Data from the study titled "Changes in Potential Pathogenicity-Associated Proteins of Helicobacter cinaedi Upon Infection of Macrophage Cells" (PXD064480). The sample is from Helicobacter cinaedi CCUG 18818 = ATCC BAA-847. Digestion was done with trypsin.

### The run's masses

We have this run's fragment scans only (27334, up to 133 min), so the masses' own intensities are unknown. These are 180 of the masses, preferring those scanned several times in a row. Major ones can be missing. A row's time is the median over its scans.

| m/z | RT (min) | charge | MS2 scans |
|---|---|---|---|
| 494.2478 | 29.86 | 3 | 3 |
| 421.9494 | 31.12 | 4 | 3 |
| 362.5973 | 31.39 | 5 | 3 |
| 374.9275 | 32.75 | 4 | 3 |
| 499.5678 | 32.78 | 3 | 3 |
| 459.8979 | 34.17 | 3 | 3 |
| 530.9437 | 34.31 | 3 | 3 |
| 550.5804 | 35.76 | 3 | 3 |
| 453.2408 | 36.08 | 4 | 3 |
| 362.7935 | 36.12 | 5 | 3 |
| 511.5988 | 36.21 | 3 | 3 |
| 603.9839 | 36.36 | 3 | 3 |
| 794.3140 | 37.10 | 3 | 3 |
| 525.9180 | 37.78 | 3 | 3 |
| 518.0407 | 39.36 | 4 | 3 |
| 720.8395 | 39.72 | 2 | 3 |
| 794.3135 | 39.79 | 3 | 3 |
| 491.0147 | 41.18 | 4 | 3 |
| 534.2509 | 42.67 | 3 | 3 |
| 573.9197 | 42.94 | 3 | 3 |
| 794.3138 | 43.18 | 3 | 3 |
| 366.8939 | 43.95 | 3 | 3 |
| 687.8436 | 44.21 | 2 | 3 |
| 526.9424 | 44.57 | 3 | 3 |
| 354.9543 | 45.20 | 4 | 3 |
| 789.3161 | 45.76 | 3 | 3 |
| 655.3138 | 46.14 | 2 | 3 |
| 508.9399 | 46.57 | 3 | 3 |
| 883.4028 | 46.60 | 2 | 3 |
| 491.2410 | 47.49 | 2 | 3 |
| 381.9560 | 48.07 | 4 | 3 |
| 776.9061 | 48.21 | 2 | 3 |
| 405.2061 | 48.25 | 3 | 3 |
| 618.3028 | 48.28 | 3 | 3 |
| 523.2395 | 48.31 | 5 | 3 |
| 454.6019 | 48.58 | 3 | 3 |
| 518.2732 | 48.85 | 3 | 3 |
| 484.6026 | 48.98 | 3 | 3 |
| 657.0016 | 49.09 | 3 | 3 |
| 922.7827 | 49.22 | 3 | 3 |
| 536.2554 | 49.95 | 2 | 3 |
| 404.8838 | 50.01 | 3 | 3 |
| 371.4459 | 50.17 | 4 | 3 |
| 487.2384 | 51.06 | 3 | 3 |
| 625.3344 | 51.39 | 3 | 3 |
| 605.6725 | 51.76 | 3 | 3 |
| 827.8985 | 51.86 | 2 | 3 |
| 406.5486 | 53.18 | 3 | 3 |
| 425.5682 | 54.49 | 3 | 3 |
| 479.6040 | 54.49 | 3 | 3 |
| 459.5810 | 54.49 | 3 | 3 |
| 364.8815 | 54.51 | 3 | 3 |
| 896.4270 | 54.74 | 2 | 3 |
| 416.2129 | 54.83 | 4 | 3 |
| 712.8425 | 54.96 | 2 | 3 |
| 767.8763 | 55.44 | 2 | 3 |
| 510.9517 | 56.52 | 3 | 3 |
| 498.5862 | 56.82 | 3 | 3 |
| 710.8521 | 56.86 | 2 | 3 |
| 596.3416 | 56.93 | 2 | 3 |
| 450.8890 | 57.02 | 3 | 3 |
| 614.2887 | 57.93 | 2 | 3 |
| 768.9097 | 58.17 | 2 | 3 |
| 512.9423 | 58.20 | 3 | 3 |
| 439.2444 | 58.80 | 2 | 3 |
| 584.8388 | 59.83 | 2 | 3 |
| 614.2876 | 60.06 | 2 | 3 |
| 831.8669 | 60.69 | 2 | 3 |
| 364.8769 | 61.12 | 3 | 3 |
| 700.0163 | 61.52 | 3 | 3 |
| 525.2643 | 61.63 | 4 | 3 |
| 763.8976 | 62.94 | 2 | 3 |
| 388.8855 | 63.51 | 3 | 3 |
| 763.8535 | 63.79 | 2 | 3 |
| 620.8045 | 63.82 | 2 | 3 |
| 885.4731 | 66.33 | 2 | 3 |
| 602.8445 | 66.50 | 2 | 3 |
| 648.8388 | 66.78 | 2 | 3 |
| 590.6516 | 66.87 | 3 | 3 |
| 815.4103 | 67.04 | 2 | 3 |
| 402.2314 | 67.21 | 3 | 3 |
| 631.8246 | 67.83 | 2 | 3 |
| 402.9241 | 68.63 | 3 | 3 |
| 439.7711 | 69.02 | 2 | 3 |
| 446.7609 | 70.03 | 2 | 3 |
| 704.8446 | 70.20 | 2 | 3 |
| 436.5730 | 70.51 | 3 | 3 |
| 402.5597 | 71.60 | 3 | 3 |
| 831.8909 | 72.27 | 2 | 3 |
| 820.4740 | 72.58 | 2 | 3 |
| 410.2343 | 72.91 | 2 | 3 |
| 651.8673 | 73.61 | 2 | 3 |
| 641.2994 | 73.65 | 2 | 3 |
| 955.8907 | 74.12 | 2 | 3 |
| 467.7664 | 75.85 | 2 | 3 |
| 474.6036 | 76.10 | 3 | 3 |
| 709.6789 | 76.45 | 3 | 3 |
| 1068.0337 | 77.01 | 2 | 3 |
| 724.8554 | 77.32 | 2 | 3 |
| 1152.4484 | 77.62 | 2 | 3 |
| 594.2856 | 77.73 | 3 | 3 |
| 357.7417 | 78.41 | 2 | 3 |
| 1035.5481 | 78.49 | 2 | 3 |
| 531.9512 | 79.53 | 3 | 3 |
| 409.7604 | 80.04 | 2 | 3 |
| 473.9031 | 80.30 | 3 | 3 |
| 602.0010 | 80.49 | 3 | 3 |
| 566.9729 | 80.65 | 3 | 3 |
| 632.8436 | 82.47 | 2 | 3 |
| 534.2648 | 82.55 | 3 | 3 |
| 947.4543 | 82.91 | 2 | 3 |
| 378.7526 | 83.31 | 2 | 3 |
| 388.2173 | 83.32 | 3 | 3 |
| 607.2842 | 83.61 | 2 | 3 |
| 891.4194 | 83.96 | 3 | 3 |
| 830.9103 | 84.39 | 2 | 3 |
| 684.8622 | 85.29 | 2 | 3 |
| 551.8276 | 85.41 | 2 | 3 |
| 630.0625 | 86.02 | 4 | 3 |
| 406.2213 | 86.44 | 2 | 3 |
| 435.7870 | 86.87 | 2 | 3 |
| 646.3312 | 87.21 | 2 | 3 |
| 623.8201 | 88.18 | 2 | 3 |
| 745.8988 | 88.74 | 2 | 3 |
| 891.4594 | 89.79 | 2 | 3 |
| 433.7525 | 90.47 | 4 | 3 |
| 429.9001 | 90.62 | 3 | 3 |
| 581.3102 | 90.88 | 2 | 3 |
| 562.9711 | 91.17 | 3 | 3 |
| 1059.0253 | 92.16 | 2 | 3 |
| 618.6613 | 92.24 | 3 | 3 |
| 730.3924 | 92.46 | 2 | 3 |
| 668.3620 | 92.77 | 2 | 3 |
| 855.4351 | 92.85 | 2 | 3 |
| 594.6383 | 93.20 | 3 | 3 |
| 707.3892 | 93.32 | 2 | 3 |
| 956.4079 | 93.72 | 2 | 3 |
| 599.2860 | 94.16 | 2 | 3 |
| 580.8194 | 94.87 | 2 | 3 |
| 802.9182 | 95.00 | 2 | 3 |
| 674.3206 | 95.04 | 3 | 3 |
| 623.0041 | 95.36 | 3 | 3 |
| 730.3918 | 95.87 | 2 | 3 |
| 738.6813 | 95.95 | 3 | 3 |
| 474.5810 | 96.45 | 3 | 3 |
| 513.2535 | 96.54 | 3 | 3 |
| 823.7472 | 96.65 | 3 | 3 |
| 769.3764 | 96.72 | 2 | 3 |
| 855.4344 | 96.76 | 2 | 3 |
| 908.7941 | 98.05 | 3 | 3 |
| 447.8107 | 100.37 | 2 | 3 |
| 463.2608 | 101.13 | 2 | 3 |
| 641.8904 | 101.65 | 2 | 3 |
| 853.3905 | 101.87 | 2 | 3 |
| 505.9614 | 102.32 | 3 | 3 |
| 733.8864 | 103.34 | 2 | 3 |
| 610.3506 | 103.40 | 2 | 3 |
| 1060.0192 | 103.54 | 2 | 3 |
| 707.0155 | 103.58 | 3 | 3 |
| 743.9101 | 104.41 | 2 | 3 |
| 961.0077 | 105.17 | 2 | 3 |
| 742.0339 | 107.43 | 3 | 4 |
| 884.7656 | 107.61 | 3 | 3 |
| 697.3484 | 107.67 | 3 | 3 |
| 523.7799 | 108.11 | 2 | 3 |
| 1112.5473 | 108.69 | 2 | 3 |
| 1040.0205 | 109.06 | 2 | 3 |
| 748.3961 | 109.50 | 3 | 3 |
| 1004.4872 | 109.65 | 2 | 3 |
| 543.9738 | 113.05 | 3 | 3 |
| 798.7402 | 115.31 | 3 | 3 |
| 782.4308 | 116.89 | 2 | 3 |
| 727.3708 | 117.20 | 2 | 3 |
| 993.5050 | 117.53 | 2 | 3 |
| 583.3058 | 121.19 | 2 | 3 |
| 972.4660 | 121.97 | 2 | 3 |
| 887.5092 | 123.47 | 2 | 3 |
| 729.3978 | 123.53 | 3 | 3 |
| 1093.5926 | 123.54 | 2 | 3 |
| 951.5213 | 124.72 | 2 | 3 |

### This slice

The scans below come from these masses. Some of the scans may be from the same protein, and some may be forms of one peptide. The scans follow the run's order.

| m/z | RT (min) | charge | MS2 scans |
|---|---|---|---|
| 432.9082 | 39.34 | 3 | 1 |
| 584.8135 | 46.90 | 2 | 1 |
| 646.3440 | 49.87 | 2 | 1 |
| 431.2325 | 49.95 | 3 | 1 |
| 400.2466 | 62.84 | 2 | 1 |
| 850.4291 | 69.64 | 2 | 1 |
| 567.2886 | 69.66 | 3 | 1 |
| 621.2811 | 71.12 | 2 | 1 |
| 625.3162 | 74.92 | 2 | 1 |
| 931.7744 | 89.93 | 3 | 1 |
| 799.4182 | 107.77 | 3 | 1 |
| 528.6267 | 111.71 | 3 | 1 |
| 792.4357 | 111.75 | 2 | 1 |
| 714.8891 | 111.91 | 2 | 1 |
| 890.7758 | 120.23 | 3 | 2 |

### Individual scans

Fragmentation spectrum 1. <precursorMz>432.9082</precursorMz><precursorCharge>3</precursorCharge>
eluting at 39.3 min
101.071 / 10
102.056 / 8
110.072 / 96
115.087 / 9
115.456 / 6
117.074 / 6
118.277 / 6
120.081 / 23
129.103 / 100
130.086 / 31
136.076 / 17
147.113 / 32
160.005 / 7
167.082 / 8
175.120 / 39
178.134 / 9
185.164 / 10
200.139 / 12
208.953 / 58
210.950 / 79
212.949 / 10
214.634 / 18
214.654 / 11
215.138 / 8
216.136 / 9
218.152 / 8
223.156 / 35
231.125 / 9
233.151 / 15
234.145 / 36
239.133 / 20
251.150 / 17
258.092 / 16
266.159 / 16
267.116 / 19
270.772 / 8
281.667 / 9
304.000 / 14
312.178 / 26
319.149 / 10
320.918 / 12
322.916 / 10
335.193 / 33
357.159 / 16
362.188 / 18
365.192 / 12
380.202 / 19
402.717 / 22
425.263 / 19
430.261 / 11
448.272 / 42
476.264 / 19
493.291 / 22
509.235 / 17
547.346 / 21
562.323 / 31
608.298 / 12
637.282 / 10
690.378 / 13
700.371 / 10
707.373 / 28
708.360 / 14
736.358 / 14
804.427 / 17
Fragment assignments: y1 147.113; y2 234.145; y3 335.193; y4 448.272; y5 547.346; y6 707.373; y7 804.427; y7++ 402.717; b2 266.159; b3 380.202; b4 493.291; y1-H2O 129.103; y1-NH3 130.086; y2-H2O 216.136; y4-H2O 430.261; b3-H2O 362.188; b4-NH3 476.264; internal PC(cam)V 357.159; internal HNI 365.192; imm(H) 110.072
Likeliest peptide: KHNIPC(cam)VLTSK - confident, 99%
Source protein: 3-deoxy-D-manno-octulosonate cytidylyltransferase (kdsB, A0AAI8QH08)

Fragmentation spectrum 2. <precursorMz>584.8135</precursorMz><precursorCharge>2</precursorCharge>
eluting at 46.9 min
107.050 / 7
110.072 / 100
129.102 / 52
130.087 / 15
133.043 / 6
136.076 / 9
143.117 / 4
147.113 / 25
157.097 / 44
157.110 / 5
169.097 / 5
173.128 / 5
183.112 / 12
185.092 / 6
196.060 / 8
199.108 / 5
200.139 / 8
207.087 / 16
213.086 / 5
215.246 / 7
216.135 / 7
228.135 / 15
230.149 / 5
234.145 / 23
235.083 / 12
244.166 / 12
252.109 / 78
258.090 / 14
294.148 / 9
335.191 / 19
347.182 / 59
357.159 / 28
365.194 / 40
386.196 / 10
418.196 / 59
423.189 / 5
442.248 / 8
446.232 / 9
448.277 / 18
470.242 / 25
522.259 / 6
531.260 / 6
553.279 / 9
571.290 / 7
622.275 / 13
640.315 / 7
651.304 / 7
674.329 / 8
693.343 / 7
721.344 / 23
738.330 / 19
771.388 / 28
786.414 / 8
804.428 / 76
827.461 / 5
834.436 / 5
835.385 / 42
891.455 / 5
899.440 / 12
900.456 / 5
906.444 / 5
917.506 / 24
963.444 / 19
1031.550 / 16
Against scan 1, the neutral mass is about 128.09 Da lighter. Shared peaks include that scan's y1, y2, y3, y4 and y7. Shifted by that mass: scan 1's b3 to 252.109 (b2 here), b4 to 365.194 (b3 here).
Fragment assignments: y1 147.113; y2 234.145; y3 335.191; y4 448.277; y7 804.428; y8 917.506; y9 1031.550; b2 252.109; b3 365.194; b5 622.275; b6 721.344; b7 834.436; y1-H2O 129.102; y1-NH3 130.087; y2-H2O 216.135; y7-H2O 786.414; b2-NH3 235.083; b3-H2O 347.182; internal NI-CO 200.139; internal NI 228.135; internal PC(cam) 258.090; internal PC(cam)V 357.159; internal IPC(cam)V 470.242; internal PC(cam)VLT 571.290; imm(H) 110.072; imm(C(cam)) 133.043
Likeliest peptide: HNIPC(cam)VLTSK - confident, 99%
Source protein: 3-deoxy-D-manno-octulosonate cytidylyltransferase (kdsB, A0AAI8QH08)

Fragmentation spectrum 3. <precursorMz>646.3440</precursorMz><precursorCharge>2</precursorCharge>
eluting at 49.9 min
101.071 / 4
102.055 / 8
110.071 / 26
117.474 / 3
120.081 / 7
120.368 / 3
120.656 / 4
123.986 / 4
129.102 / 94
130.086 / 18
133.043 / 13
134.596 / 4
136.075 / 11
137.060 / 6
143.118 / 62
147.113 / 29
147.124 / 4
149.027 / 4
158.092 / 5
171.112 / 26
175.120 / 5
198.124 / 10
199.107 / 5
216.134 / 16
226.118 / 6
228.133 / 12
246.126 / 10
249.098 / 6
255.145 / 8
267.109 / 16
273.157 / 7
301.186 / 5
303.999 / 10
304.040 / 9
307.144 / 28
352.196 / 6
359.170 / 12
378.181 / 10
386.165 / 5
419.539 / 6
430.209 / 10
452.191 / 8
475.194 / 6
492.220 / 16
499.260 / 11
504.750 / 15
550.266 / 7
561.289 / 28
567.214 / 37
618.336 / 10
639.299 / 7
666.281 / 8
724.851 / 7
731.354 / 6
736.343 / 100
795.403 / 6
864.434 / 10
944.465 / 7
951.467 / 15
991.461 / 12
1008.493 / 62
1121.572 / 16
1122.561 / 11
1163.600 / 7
Fragment assignments: y1 147.113; y2 307.144; y3 378.181; y4 492.220; y5 639.299; y6 736.343; y7 864.434; y8 951.467; y9 1008.493; y9++ 504.750; y10 1121.572; y10++ 561.289; b2 171.112; y1-H2O 129.102; y1-NH3 130.086; y4-NH3 475.194; y9-NH3 991.461; a2 143.118; internal SK-H2O 198.124; internal SK 216.134; internal GSK-H2O 255.145; internal GSK 273.157; internal PFN 359.170; internal PFNA 430.209; imm(F) 120.081; imm(C(cam)) 133.043
Likeliest peptide: GIIGSKPFNAC(cam)K - confident, 99%
Source protein: Inner membrane protein (HCBAA847_0904, A0AAI8QGN6)

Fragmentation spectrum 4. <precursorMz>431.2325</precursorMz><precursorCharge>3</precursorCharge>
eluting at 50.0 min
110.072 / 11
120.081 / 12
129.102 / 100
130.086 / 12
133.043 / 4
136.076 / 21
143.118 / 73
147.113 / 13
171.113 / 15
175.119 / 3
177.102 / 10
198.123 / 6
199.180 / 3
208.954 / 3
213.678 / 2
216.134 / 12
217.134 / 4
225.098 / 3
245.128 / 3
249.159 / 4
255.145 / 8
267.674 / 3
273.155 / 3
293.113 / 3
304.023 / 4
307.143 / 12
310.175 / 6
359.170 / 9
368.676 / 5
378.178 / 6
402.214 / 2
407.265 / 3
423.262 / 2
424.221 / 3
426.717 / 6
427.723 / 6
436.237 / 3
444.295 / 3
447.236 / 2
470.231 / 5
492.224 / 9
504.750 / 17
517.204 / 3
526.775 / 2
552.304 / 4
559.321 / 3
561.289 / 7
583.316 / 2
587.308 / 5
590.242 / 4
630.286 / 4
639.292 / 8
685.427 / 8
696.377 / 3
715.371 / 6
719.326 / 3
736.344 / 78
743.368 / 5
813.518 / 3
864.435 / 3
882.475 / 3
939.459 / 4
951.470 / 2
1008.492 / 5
The same neutral mass as scan 3, in a different charge state and at about the same time. The peaks in common include scan 3's y4, y5, y6, y7, y8, y9, y9++ and y10++.
Fragment assignments: y1 147.113; y2 307.143; y3 378.178; y4 492.224; y5 639.292; y6 736.344; y6++ 368.676; y7 864.435; y8 951.470; y9 1008.492; y9++ 504.750; y10++ 561.289; b2 171.113; y1-H2O 129.102; y1-NH3 130.086; a2 143.118; internal SK-H2O 198.123; internal SK 216.134; internal PF-CO 217.134; internal PF 245.128; internal GSK-H2O 255.145; internal GSK 273.155; internal PFN 359.170; internal PFNAC(cam) 590.242; imm(F) 120.081; imm(C(cam)) 133.043
Likeliest peptide: GIIGSKPFNAC(cam)K - confident, 99%
Source protein: Inner membrane protein (HCBAA847_0904, A0AAI8QGN6)

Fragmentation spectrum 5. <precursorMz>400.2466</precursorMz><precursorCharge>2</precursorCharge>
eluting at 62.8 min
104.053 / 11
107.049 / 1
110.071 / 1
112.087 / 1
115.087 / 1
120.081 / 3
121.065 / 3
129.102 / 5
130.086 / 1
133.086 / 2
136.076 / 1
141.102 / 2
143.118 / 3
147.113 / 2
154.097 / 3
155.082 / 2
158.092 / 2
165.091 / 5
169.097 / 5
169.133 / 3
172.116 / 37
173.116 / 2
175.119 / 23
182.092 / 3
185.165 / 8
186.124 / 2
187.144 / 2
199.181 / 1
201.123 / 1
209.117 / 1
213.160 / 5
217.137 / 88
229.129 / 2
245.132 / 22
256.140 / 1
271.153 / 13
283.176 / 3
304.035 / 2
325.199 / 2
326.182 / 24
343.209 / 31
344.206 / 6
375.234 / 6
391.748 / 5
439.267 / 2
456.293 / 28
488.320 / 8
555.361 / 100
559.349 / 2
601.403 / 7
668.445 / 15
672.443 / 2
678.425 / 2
Fragment assignments: y1 175.119; y3 343.209; y4 456.293; y5 555.361; y6 668.445; b2 245.132; y1-NH3 158.092; y2-NH3 229.129; y3-H2O 325.199; y3-NH3 326.182; a2 217.137; internal PA-CO 141.102; internal PA 169.097; internal IV-CO 185.165; internal IV 213.160; imm(M) 104.053; imm(R-NH3) 112.087
Likeliest peptide: MIVIPAR - confident, 99%
Source protein: 3-deoxy-D-manno-octulosonate cytidylyltransferase (kdsB, A0AAI8QH08)

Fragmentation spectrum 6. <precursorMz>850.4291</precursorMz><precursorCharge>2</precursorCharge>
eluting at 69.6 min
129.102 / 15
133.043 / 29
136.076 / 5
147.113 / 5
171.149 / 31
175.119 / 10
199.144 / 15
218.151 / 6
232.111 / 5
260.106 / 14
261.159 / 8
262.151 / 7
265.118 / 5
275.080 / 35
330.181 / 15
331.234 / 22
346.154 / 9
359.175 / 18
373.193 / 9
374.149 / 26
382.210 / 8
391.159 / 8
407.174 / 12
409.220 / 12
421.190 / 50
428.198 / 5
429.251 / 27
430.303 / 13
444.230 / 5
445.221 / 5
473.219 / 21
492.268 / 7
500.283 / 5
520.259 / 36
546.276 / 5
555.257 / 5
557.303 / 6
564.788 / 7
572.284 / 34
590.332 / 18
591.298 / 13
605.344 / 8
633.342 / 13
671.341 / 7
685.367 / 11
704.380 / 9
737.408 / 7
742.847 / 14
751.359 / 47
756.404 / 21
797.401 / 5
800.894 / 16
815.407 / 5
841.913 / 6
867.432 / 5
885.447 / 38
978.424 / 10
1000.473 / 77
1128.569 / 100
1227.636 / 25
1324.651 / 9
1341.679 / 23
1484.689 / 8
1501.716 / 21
Fragment assignments: y1 175.119; y2 262.151; y3 409.220; y5 685.367; y6 756.404; y7 885.447; y8 1000.473; y10 1227.636; y11 1341.679; y11++ 671.341; y12 1501.716; y12++ 751.359; y13++ 800.894; b2 199.144; b3 359.175; b4 473.219; b5 572.284; b7 815.407; b10 1128.569; b10++ 564.788; y7-H2O 867.432; y11-NH3 1324.651; y12-NH3 1484.689; y12-NH3++ 742.847; b5-NH3 555.257; b7-H2O 797.401; a2 171.149; a4 445.221; precursor-NH3++ 841.913; internal VC(cam)-CO 232.111; internal VC(cam) 260.106; internal C(cam)N 275.080; internal VC(cam)N 374.149; imm(C(cam)) 133.043; imm(Y) 136.076
Likeliest peptide: VVC(cam)NVKDEAIYFSR - confident, 99%
Source protein: 3-deoxy-D-manno-octulosonate cytidylyltransferase (kdsB, A0AAI8QH08)

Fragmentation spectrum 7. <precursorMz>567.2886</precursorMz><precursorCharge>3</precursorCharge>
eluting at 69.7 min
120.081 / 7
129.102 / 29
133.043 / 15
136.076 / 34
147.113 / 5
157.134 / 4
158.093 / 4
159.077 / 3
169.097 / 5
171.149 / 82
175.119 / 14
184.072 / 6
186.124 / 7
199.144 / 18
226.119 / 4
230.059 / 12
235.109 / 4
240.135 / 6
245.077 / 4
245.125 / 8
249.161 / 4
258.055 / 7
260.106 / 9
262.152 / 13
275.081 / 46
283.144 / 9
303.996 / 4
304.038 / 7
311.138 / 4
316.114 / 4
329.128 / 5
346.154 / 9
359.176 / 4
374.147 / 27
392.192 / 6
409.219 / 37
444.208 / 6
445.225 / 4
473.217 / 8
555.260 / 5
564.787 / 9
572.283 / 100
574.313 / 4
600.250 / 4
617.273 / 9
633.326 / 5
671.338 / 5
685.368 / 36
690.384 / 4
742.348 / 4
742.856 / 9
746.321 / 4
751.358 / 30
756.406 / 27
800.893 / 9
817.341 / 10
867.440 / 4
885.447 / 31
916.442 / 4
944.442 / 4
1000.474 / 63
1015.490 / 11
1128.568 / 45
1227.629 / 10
The same neutral mass as scan 6, in a different charge state and at about the same time. The peaks in common include that scan's y5, y6, y7, y8, y10, y11++, y12++ and y13++.
Fragment assignments: y1 175.119; y2 262.152; y3 409.219; y5 685.368; y6 756.406; y7 885.447; y8 1000.474; y10 1227.629; y11++ 671.338; y12++ 751.358; y13++ 800.893; b2 199.144; b3 359.176; b4 473.217; b5 572.283; b8 944.442; b9 1015.490; b10 1128.568; b10++ 564.787; y1-NH3 158.093; y2-NH3 245.125; y3-NH3 392.192; y7-H2O 867.440; y12-H2O++ 742.348; y12-NH3++ 742.856; b5-NH3 555.260; a2 171.149; a4 445.225; internal FS 235.109; internal DE 245.077; internal VC(cam) 260.106; internal C(cam)N 275.081; internal YF-CO 283.144; internal YF 311.138; internal DEA 316.114; internal VC(cam)N 374.147; internal KDEA 444.208; imm(F) 120.081; imm(C(cam)) 133.043; imm(Y) 136.076
Likeliest peptide: VVC(cam)NVKDEAIYFSR - confident, 99%
Source protein: 3-deoxy-D-manno-octulosonate cytidylyltransferase (kdsB, A0AAI8QH08)

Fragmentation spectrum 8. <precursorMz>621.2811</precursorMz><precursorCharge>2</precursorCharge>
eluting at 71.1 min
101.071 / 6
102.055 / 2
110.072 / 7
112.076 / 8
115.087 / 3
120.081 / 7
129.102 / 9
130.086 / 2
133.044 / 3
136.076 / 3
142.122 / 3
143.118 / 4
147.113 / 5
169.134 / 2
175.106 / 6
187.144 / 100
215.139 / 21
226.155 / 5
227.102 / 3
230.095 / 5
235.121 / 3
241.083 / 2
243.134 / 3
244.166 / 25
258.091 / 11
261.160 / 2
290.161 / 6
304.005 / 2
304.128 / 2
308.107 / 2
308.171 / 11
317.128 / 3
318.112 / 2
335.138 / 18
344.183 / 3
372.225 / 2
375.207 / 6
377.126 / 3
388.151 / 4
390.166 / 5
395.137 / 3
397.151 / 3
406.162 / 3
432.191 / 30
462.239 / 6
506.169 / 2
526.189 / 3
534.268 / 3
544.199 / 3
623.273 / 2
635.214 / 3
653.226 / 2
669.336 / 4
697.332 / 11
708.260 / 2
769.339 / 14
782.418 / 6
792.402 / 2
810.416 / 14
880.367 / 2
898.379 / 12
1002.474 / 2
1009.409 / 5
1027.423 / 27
Fragment assignments: y1 147.113; y2 244.166; y3 375.207; y4 462.239; y6 769.339; y7 898.379; y8 1027.423; b2 215.139; b3 344.183; y1-H2O 129.102; y1-NH3 130.086; y2-H2O 226.155; y7-H2O 880.367; y8-H2O 1009.409; a2 187.144; internal LE 243.134; internal FC(cam) 308.107; internal FC(cam)S-H2O 377.126; internal EEF-H2O 388.151; internal FC(cam)S 395.137; internal EEF 406.162; imm(E) 102.055; imm(F) 120.081; imm(C(cam)) 133.044
Likeliest peptide: TLEEFC(cam)SMPK - confident, 99%
Source protein: 3-deoxy-D-manno-octulosonate cytidylyltransferase (kdsB, A0AAI8QH08)

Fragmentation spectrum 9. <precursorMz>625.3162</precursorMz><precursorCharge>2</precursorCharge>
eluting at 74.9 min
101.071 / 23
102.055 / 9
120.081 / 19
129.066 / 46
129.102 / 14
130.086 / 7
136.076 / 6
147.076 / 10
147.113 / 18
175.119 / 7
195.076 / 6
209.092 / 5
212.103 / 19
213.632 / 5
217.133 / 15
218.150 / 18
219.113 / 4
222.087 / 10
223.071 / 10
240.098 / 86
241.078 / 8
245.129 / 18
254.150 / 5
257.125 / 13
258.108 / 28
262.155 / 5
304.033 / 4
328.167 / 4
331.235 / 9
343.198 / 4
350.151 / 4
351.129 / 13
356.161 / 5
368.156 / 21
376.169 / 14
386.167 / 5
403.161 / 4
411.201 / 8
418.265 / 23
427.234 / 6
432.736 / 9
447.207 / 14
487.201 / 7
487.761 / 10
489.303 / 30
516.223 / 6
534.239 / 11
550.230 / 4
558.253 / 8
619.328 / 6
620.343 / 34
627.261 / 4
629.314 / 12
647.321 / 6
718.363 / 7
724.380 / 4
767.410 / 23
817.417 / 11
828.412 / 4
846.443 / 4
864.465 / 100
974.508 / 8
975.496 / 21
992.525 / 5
Fragment assignments: y1 147.113; y2 218.150; y3 331.235; y4 418.265; y5 489.303; y6 620.343; y7 767.410; y8 864.465; y8++ 432.736; y9 992.525; b2 258.108; b3 386.167; y1-H2O 129.102; y1-NH3 130.086; y9-H2O 974.508; y9-NH3 975.496; y9-H2O++ 487.761; b2-H2O 240.098; b3-H2O 368.156; a1 102.055; internal PF-CO 217.133; internal PF 245.129; internal QQ 257.125; internal ASLA 343.198; internal FMA 350.151; internal PFM 376.169; internal PFMA 447.207; internal PFMAS 534.239; internal PFMASL 647.321; imm(Q) 101.071; imm(F) 120.081
Likeliest peptide: EQQPFMASLAK - confident, 99%
Source protein: 3-deoxy-D-manno-octulosonate cytidylyltransferase (kdsB, A0AAI8QH08)

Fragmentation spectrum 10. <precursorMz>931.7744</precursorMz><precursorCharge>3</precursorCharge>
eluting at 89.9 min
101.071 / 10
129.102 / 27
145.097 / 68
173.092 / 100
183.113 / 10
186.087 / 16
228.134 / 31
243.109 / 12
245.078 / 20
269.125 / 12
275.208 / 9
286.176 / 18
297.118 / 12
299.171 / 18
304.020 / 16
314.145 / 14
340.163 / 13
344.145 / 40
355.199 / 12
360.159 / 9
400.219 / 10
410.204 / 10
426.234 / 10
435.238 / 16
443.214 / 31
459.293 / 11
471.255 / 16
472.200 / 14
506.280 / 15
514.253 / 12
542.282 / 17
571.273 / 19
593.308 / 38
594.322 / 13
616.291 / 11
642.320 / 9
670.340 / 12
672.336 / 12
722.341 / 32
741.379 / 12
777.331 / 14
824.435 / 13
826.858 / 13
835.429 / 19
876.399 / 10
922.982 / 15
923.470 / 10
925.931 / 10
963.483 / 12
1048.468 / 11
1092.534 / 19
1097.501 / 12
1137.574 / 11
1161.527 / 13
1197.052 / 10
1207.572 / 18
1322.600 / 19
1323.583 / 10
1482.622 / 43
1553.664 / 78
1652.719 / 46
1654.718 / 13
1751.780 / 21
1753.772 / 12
Fragment assignments: y2 275.208; y3 435.238; y4 506.280; y5 593.308; y6 722.341; y7 835.429; y8 963.483; y9 1092.534; y10 1207.572; y11 1322.600; y12 1482.622; y13 1553.664; y13++ 777.331; y14 1652.719; y14++ 826.858; y15 1751.780; y15++ 876.399; y16++ 925.931; y19++ 1097.501; y21++ 1161.527; y22++ 1197.052; b2 173.092; b3 286.176; b4 400.219; b5 471.255; b25++ 1323.583; y1-H2O 129.102; a2 145.097; internal NA 186.087; internal LN 228.134; internal NAG 243.109; internal DE 245.078; internal ALN 299.171; internal NAGA 314.145; internal VDE 344.145; internal VDEV 443.214; imm(Q) 101.071
Likeliest peptide: TALNAGAVDEVVVAC(cam)DDEQIESAC(cam)KK as its M+1 isotope - confident, 99%
Source protein: 3-deoxy-D-manno-octulosonate cytidylyltransferase (kdsB, A0AAI8QH08)

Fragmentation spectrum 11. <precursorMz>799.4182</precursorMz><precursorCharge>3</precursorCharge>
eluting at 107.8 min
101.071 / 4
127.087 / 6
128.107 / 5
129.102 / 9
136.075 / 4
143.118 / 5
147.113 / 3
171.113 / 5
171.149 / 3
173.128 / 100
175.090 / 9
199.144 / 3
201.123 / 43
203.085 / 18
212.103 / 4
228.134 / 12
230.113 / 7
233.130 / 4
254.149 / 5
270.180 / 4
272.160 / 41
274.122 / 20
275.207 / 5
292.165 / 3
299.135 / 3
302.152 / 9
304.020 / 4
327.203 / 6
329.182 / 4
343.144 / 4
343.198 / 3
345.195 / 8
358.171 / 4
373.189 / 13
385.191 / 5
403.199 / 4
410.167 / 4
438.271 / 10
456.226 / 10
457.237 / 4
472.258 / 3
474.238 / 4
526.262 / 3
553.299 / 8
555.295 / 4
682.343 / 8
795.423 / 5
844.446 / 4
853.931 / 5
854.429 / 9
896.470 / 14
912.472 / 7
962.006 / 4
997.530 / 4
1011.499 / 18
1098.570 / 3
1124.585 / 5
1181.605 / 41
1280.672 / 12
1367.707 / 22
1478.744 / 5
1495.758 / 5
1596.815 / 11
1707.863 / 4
Fragment assignments: y1 147.113; y2 275.207; y3 438.271; y4 553.299; y5 682.343; y6 795.423; y7 896.470; y8 1011.499; y9 1124.585; y10 1181.605; y11 1280.672; y12 1367.707; y13 1495.758; y14 1596.815; y16++ 912.472; y17++ 962.006; y18++ 997.530; y20++ 1098.570; b2 201.123; b3 272.160; b4 403.199; b5 474.238; y1-H2O 129.102; y13-NH3 1478.744; y15-H2O++ 853.931; y15-NH3++ 854.429; b3-H2O 254.149; b4-H2O 385.191; b5-H2O 456.226; b6-H2O 555.295; a2 173.128; internal AV-CO 143.118; internal AV 171.113; internal VV-CO 171.149; internal AM-CO 175.090; internal VV 199.144; internal AM 203.085; internal QT-H2O 212.103; internal VQ 228.134; internal QT 230.113; internal AVV 270.180; internal AMA 274.122; internal YK 292.165; internal MAV 302.152; internal VVQ 327.203; internal VQT 329.182; internal QTQ 358.171; internal AMAV 373.189; internal VQTQ 457.237; imm(Q) 101.071; imm(Y) 136.075
Likeliest peptide: SIAMAVVQTQSVGIDTLEDYKK - confident, 99%
Source protein: 3-deoxy-D-manno-octulosonate cytidylyltransferase (kdsB, A0AAI8QH08)

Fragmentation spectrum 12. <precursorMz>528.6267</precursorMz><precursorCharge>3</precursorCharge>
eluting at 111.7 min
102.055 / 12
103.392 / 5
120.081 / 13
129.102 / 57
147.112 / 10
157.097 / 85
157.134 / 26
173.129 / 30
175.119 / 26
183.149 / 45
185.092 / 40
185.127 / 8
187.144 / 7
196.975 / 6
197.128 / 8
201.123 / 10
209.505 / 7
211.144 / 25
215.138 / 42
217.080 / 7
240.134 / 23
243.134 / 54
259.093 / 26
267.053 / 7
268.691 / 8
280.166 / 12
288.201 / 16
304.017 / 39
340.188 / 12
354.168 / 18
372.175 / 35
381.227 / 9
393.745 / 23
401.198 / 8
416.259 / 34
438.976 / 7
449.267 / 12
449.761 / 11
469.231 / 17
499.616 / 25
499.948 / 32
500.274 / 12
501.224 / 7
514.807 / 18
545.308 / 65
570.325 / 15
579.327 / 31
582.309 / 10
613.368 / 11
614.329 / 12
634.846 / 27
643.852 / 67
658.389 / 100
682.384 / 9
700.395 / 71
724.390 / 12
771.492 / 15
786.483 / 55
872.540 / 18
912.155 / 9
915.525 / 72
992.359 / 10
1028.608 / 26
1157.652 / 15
Fragment assignments: y1 175.119; y2 288.201; y3 416.259; y4 545.308; y5 658.389; y6 786.483; y6++ 393.745; y7 915.525; y8 1028.608; y8++ 514.807; y9 1157.652; y9++ 579.327; y10++ 643.852; y11++ 700.395; y12+++ 499.616; b2 185.092; y7-H2O++ 449.267; y9-H2O++ 570.325; y10-H2O++ 634.846; b3-H2O 280.166; a2 157.097; internal PL-CO 183.149; internal PL 211.144; internal LE-CO 215.138; internal LE 243.134; internal EE 259.093; internal PLE 340.188; internal LEE-H2O 354.168; internal LEE 372.175; internal PLEE 469.231; internal EIEK 500.274; internal PLEEI 582.309; imm(E) 102.055; y12+++ M+1 499.948
Likeliest peptide: SPLEEIEKLEQLR - confident, 99%
Source protein: 3-deoxy-D-manno-octulosonate cytidylyltransferase (kdsB, A0AAI8QH08)

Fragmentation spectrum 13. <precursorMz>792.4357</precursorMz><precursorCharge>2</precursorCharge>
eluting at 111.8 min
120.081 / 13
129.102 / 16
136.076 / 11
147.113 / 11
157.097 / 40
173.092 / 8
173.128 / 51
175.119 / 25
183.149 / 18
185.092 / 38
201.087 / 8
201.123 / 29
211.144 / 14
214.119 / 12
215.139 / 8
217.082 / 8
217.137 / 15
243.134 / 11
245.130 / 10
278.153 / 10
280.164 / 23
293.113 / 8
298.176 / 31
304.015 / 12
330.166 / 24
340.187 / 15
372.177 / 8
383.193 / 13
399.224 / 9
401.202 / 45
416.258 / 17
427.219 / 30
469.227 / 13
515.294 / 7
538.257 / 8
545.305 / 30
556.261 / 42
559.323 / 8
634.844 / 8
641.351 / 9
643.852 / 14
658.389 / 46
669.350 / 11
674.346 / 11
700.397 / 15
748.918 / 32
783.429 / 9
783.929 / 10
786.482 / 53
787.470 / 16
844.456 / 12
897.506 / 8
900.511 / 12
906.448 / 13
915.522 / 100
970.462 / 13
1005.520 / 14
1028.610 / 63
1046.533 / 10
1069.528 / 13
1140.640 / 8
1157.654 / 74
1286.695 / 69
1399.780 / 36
The same neutral mass as scan 12, at another charge and at about the same time. Shared peaks include that scan's y4, y5, y6, y7, y8, y9, y10++ and y11++.
Fragment assignments: y1 175.119; y3 416.258; y4 545.305; y5 658.389; y6 786.482; y7 915.522; y8 1028.610; y9 1157.654; y10 1286.695; y10++ 643.852; y11 1399.780; y11++ 700.397; y12++ 748.918; b2 185.092; b3 298.176; b4 427.219; b5 556.261; b6 669.350; y10-H2O++ 634.844; b3-H2O 280.164; b5-H2O 538.257; a2 157.097; a4 399.224; a6 641.351; precursor-H2O++ 783.429; precursor-NH3++ 783.929; internal PL-CO 183.149; internal PL 211.144; internal LE-CO 215.139; internal LE 243.134; internal PLE 340.187; internal LEE 372.177; internal PLEE 469.227
Likeliest peptide: SPLEEIEKLEQLR - confident, 99%
Source protein: 3-deoxy-D-manno-octulosonate cytidylyltransferase (kdsB, A0AAI8QH08)
Apparently also in the isolation window: MIYEMAGIDEALAR, 2+, precursor 791.88. Ions: b2 245.130; y5 559.323; y6 674.346; y8 844.456; y10 1046.533

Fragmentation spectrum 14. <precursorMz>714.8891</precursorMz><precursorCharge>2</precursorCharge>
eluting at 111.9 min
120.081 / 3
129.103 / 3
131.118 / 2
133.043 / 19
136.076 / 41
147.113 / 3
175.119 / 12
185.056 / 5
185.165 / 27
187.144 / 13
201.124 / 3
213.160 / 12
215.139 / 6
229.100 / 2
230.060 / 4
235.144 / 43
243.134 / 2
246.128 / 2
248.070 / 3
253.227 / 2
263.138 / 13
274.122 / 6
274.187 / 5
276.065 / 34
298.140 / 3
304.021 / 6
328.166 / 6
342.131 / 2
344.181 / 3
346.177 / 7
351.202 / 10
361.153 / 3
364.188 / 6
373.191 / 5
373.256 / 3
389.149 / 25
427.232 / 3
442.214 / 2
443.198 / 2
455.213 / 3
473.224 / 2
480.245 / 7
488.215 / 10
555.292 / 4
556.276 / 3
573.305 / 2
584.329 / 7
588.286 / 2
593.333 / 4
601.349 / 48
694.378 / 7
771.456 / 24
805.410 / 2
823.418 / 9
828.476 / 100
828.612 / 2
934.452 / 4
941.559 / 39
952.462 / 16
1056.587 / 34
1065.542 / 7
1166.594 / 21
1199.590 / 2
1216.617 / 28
Fragment assignments: y1 175.119; y2 274.187; y3 373.256; y5 601.349; y7 771.456; y8 828.476; y9 941.559; y10 1056.587; y11 1216.617; b2 213.160; b3 373.191; b4 488.215; y11-NH3 1199.590; a2 185.165; internal PM 229.100; internal LC(cam)-CO 246.128; internal C(cam)D-CO 248.070; internal LC(cam) 274.122; internal C(cam)D 276.065; internal PMV 328.166; internal LC(cam)D 389.149; imm(C(cam)) 133.043
Likeliest peptide: VLC(cam)DLGGLPMVVR - confident, 99%
Source protein: 3-deoxy-D-manno-octulosonate cytidylyltransferase (kdsB, A0AAI8QH08)
Apparently also in the isolation window: YVTLEETLEGFK, 2+, precursor 714.87. Ions: y1 147.113; b2 263.138; y3 351.202; b3 364.188; y4 480.245; y5 593.333; y6 694.378; y7 823.418; y8 952.462; y9 1065.542; y10 1166.594

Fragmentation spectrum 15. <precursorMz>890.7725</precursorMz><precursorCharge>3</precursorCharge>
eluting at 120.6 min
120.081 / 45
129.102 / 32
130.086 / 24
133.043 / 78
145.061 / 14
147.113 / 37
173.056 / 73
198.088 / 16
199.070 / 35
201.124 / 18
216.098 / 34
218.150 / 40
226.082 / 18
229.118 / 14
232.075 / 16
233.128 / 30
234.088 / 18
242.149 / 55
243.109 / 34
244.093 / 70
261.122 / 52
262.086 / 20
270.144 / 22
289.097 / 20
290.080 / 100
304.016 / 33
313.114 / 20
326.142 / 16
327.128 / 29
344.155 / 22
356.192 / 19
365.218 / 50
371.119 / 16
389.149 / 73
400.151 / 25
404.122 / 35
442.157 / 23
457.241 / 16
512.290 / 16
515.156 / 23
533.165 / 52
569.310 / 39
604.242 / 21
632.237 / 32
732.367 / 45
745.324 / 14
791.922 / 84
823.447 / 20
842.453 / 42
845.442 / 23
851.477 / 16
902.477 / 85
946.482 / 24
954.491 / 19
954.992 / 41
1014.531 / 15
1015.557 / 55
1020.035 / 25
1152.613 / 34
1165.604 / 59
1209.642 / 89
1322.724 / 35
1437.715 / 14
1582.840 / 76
Fragment assignments: y1 147.113; y2 218.150; y3 365.218; y4 512.290; y5 569.310; y6 732.367; y7 845.442; y8 902.477; y9 1015.557; y10 1152.613; y11 1209.642; y12 1322.724; y14 1582.840; y14++ 791.922; y15++ 842.453; y18++ 1020.035; b2 173.056; b3 244.093; b4 404.122; b5 533.165; b6 632.237; b7 745.324; y1-H2O 129.102; y1-NH3 130.086; y2-NH3 201.124; y17-H2O++ 954.491; y17-NH3++ 954.992; b3-H2O 226.082; b5-H2O 515.156; a2 145.061; a3 216.098; a6 604.242; internal EV 229.118; internal AC(cam) 232.075; internal PY-CO 233.128; internal LQ 242.149; internal QN 243.109; internal PY 261.122; internal C(cam)E-CO 262.086; internal GAC(cam) 289.097; internal C(cam)E 290.080; internal QNT 344.155; internal LQN 356.192; internal C(cam)EV 389.149; internal LQNT 457.241; imm(F) 120.081; imm(C(cam)) 133.043
Likeliest peptide: DGAC(cam)EVLQNTPYLGHLGLYGFFAK - confident, 99%
Source protein: 3-deoxy-D-manno-octulosonate cytidylyltransferase (kdsB, A0AAI8QH08)

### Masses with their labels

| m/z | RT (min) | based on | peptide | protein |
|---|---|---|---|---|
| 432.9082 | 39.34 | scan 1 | KHNIPC(cam)VLTSK | kdsB |
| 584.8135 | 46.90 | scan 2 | HNIPC(cam)VLTSK | kdsB |
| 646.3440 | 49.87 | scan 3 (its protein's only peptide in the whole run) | GIIGSKPFNAC(cam)K | Inner membrane protein (A0AAI8QGN6) (rests on one peptide) |
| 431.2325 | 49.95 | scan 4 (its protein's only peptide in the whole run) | GIIGSKPFNAC(cam)K | Inner membrane protein (A0AAI8QGN6) (rests on one peptide) |
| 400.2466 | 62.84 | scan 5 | MIVIPAR | kdsB |
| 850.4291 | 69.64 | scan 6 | VVC(cam)NVKDEAIYFSR | kdsB |
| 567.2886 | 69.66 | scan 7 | VVC(cam)NVKDEAIYFSR | kdsB |
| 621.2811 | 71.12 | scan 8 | TLEEFC(cam)SMPK | kdsB |
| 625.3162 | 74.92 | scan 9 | EQQPFMASLAK | kdsB |
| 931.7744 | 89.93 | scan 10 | TALNAGAVDEVVVAC(cam)DDEQIESAC(cam)KK as its M+1 isotope | kdsB |
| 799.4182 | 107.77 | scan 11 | SIAMAVVQTQSVGIDTLEDYKK | kdsB |
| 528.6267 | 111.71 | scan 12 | SPLEEIEKLEQLR | kdsB |
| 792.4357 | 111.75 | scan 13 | SPLEEIEKLEQLR | kdsB |
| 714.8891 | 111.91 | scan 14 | VLC(cam)DLGGLPMVVR | kdsB |
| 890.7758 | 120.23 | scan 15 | DGAC(cam)EVLQNTPYLGHLGLYGFFAK | kdsB |

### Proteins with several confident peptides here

- Scans 1, 2, 5, 6, 7, 8, 9, 10, 11, 12, 13, 14 and 15: 11 peptides of 3-deoxy-D-manno-octulosonate cytidylyltransferase (kdsB, A0AAI8QH08). These scans cover residues 1-7, 17-65, 113-123, 138-151, 159-205 and 212-233 of its 242 residues.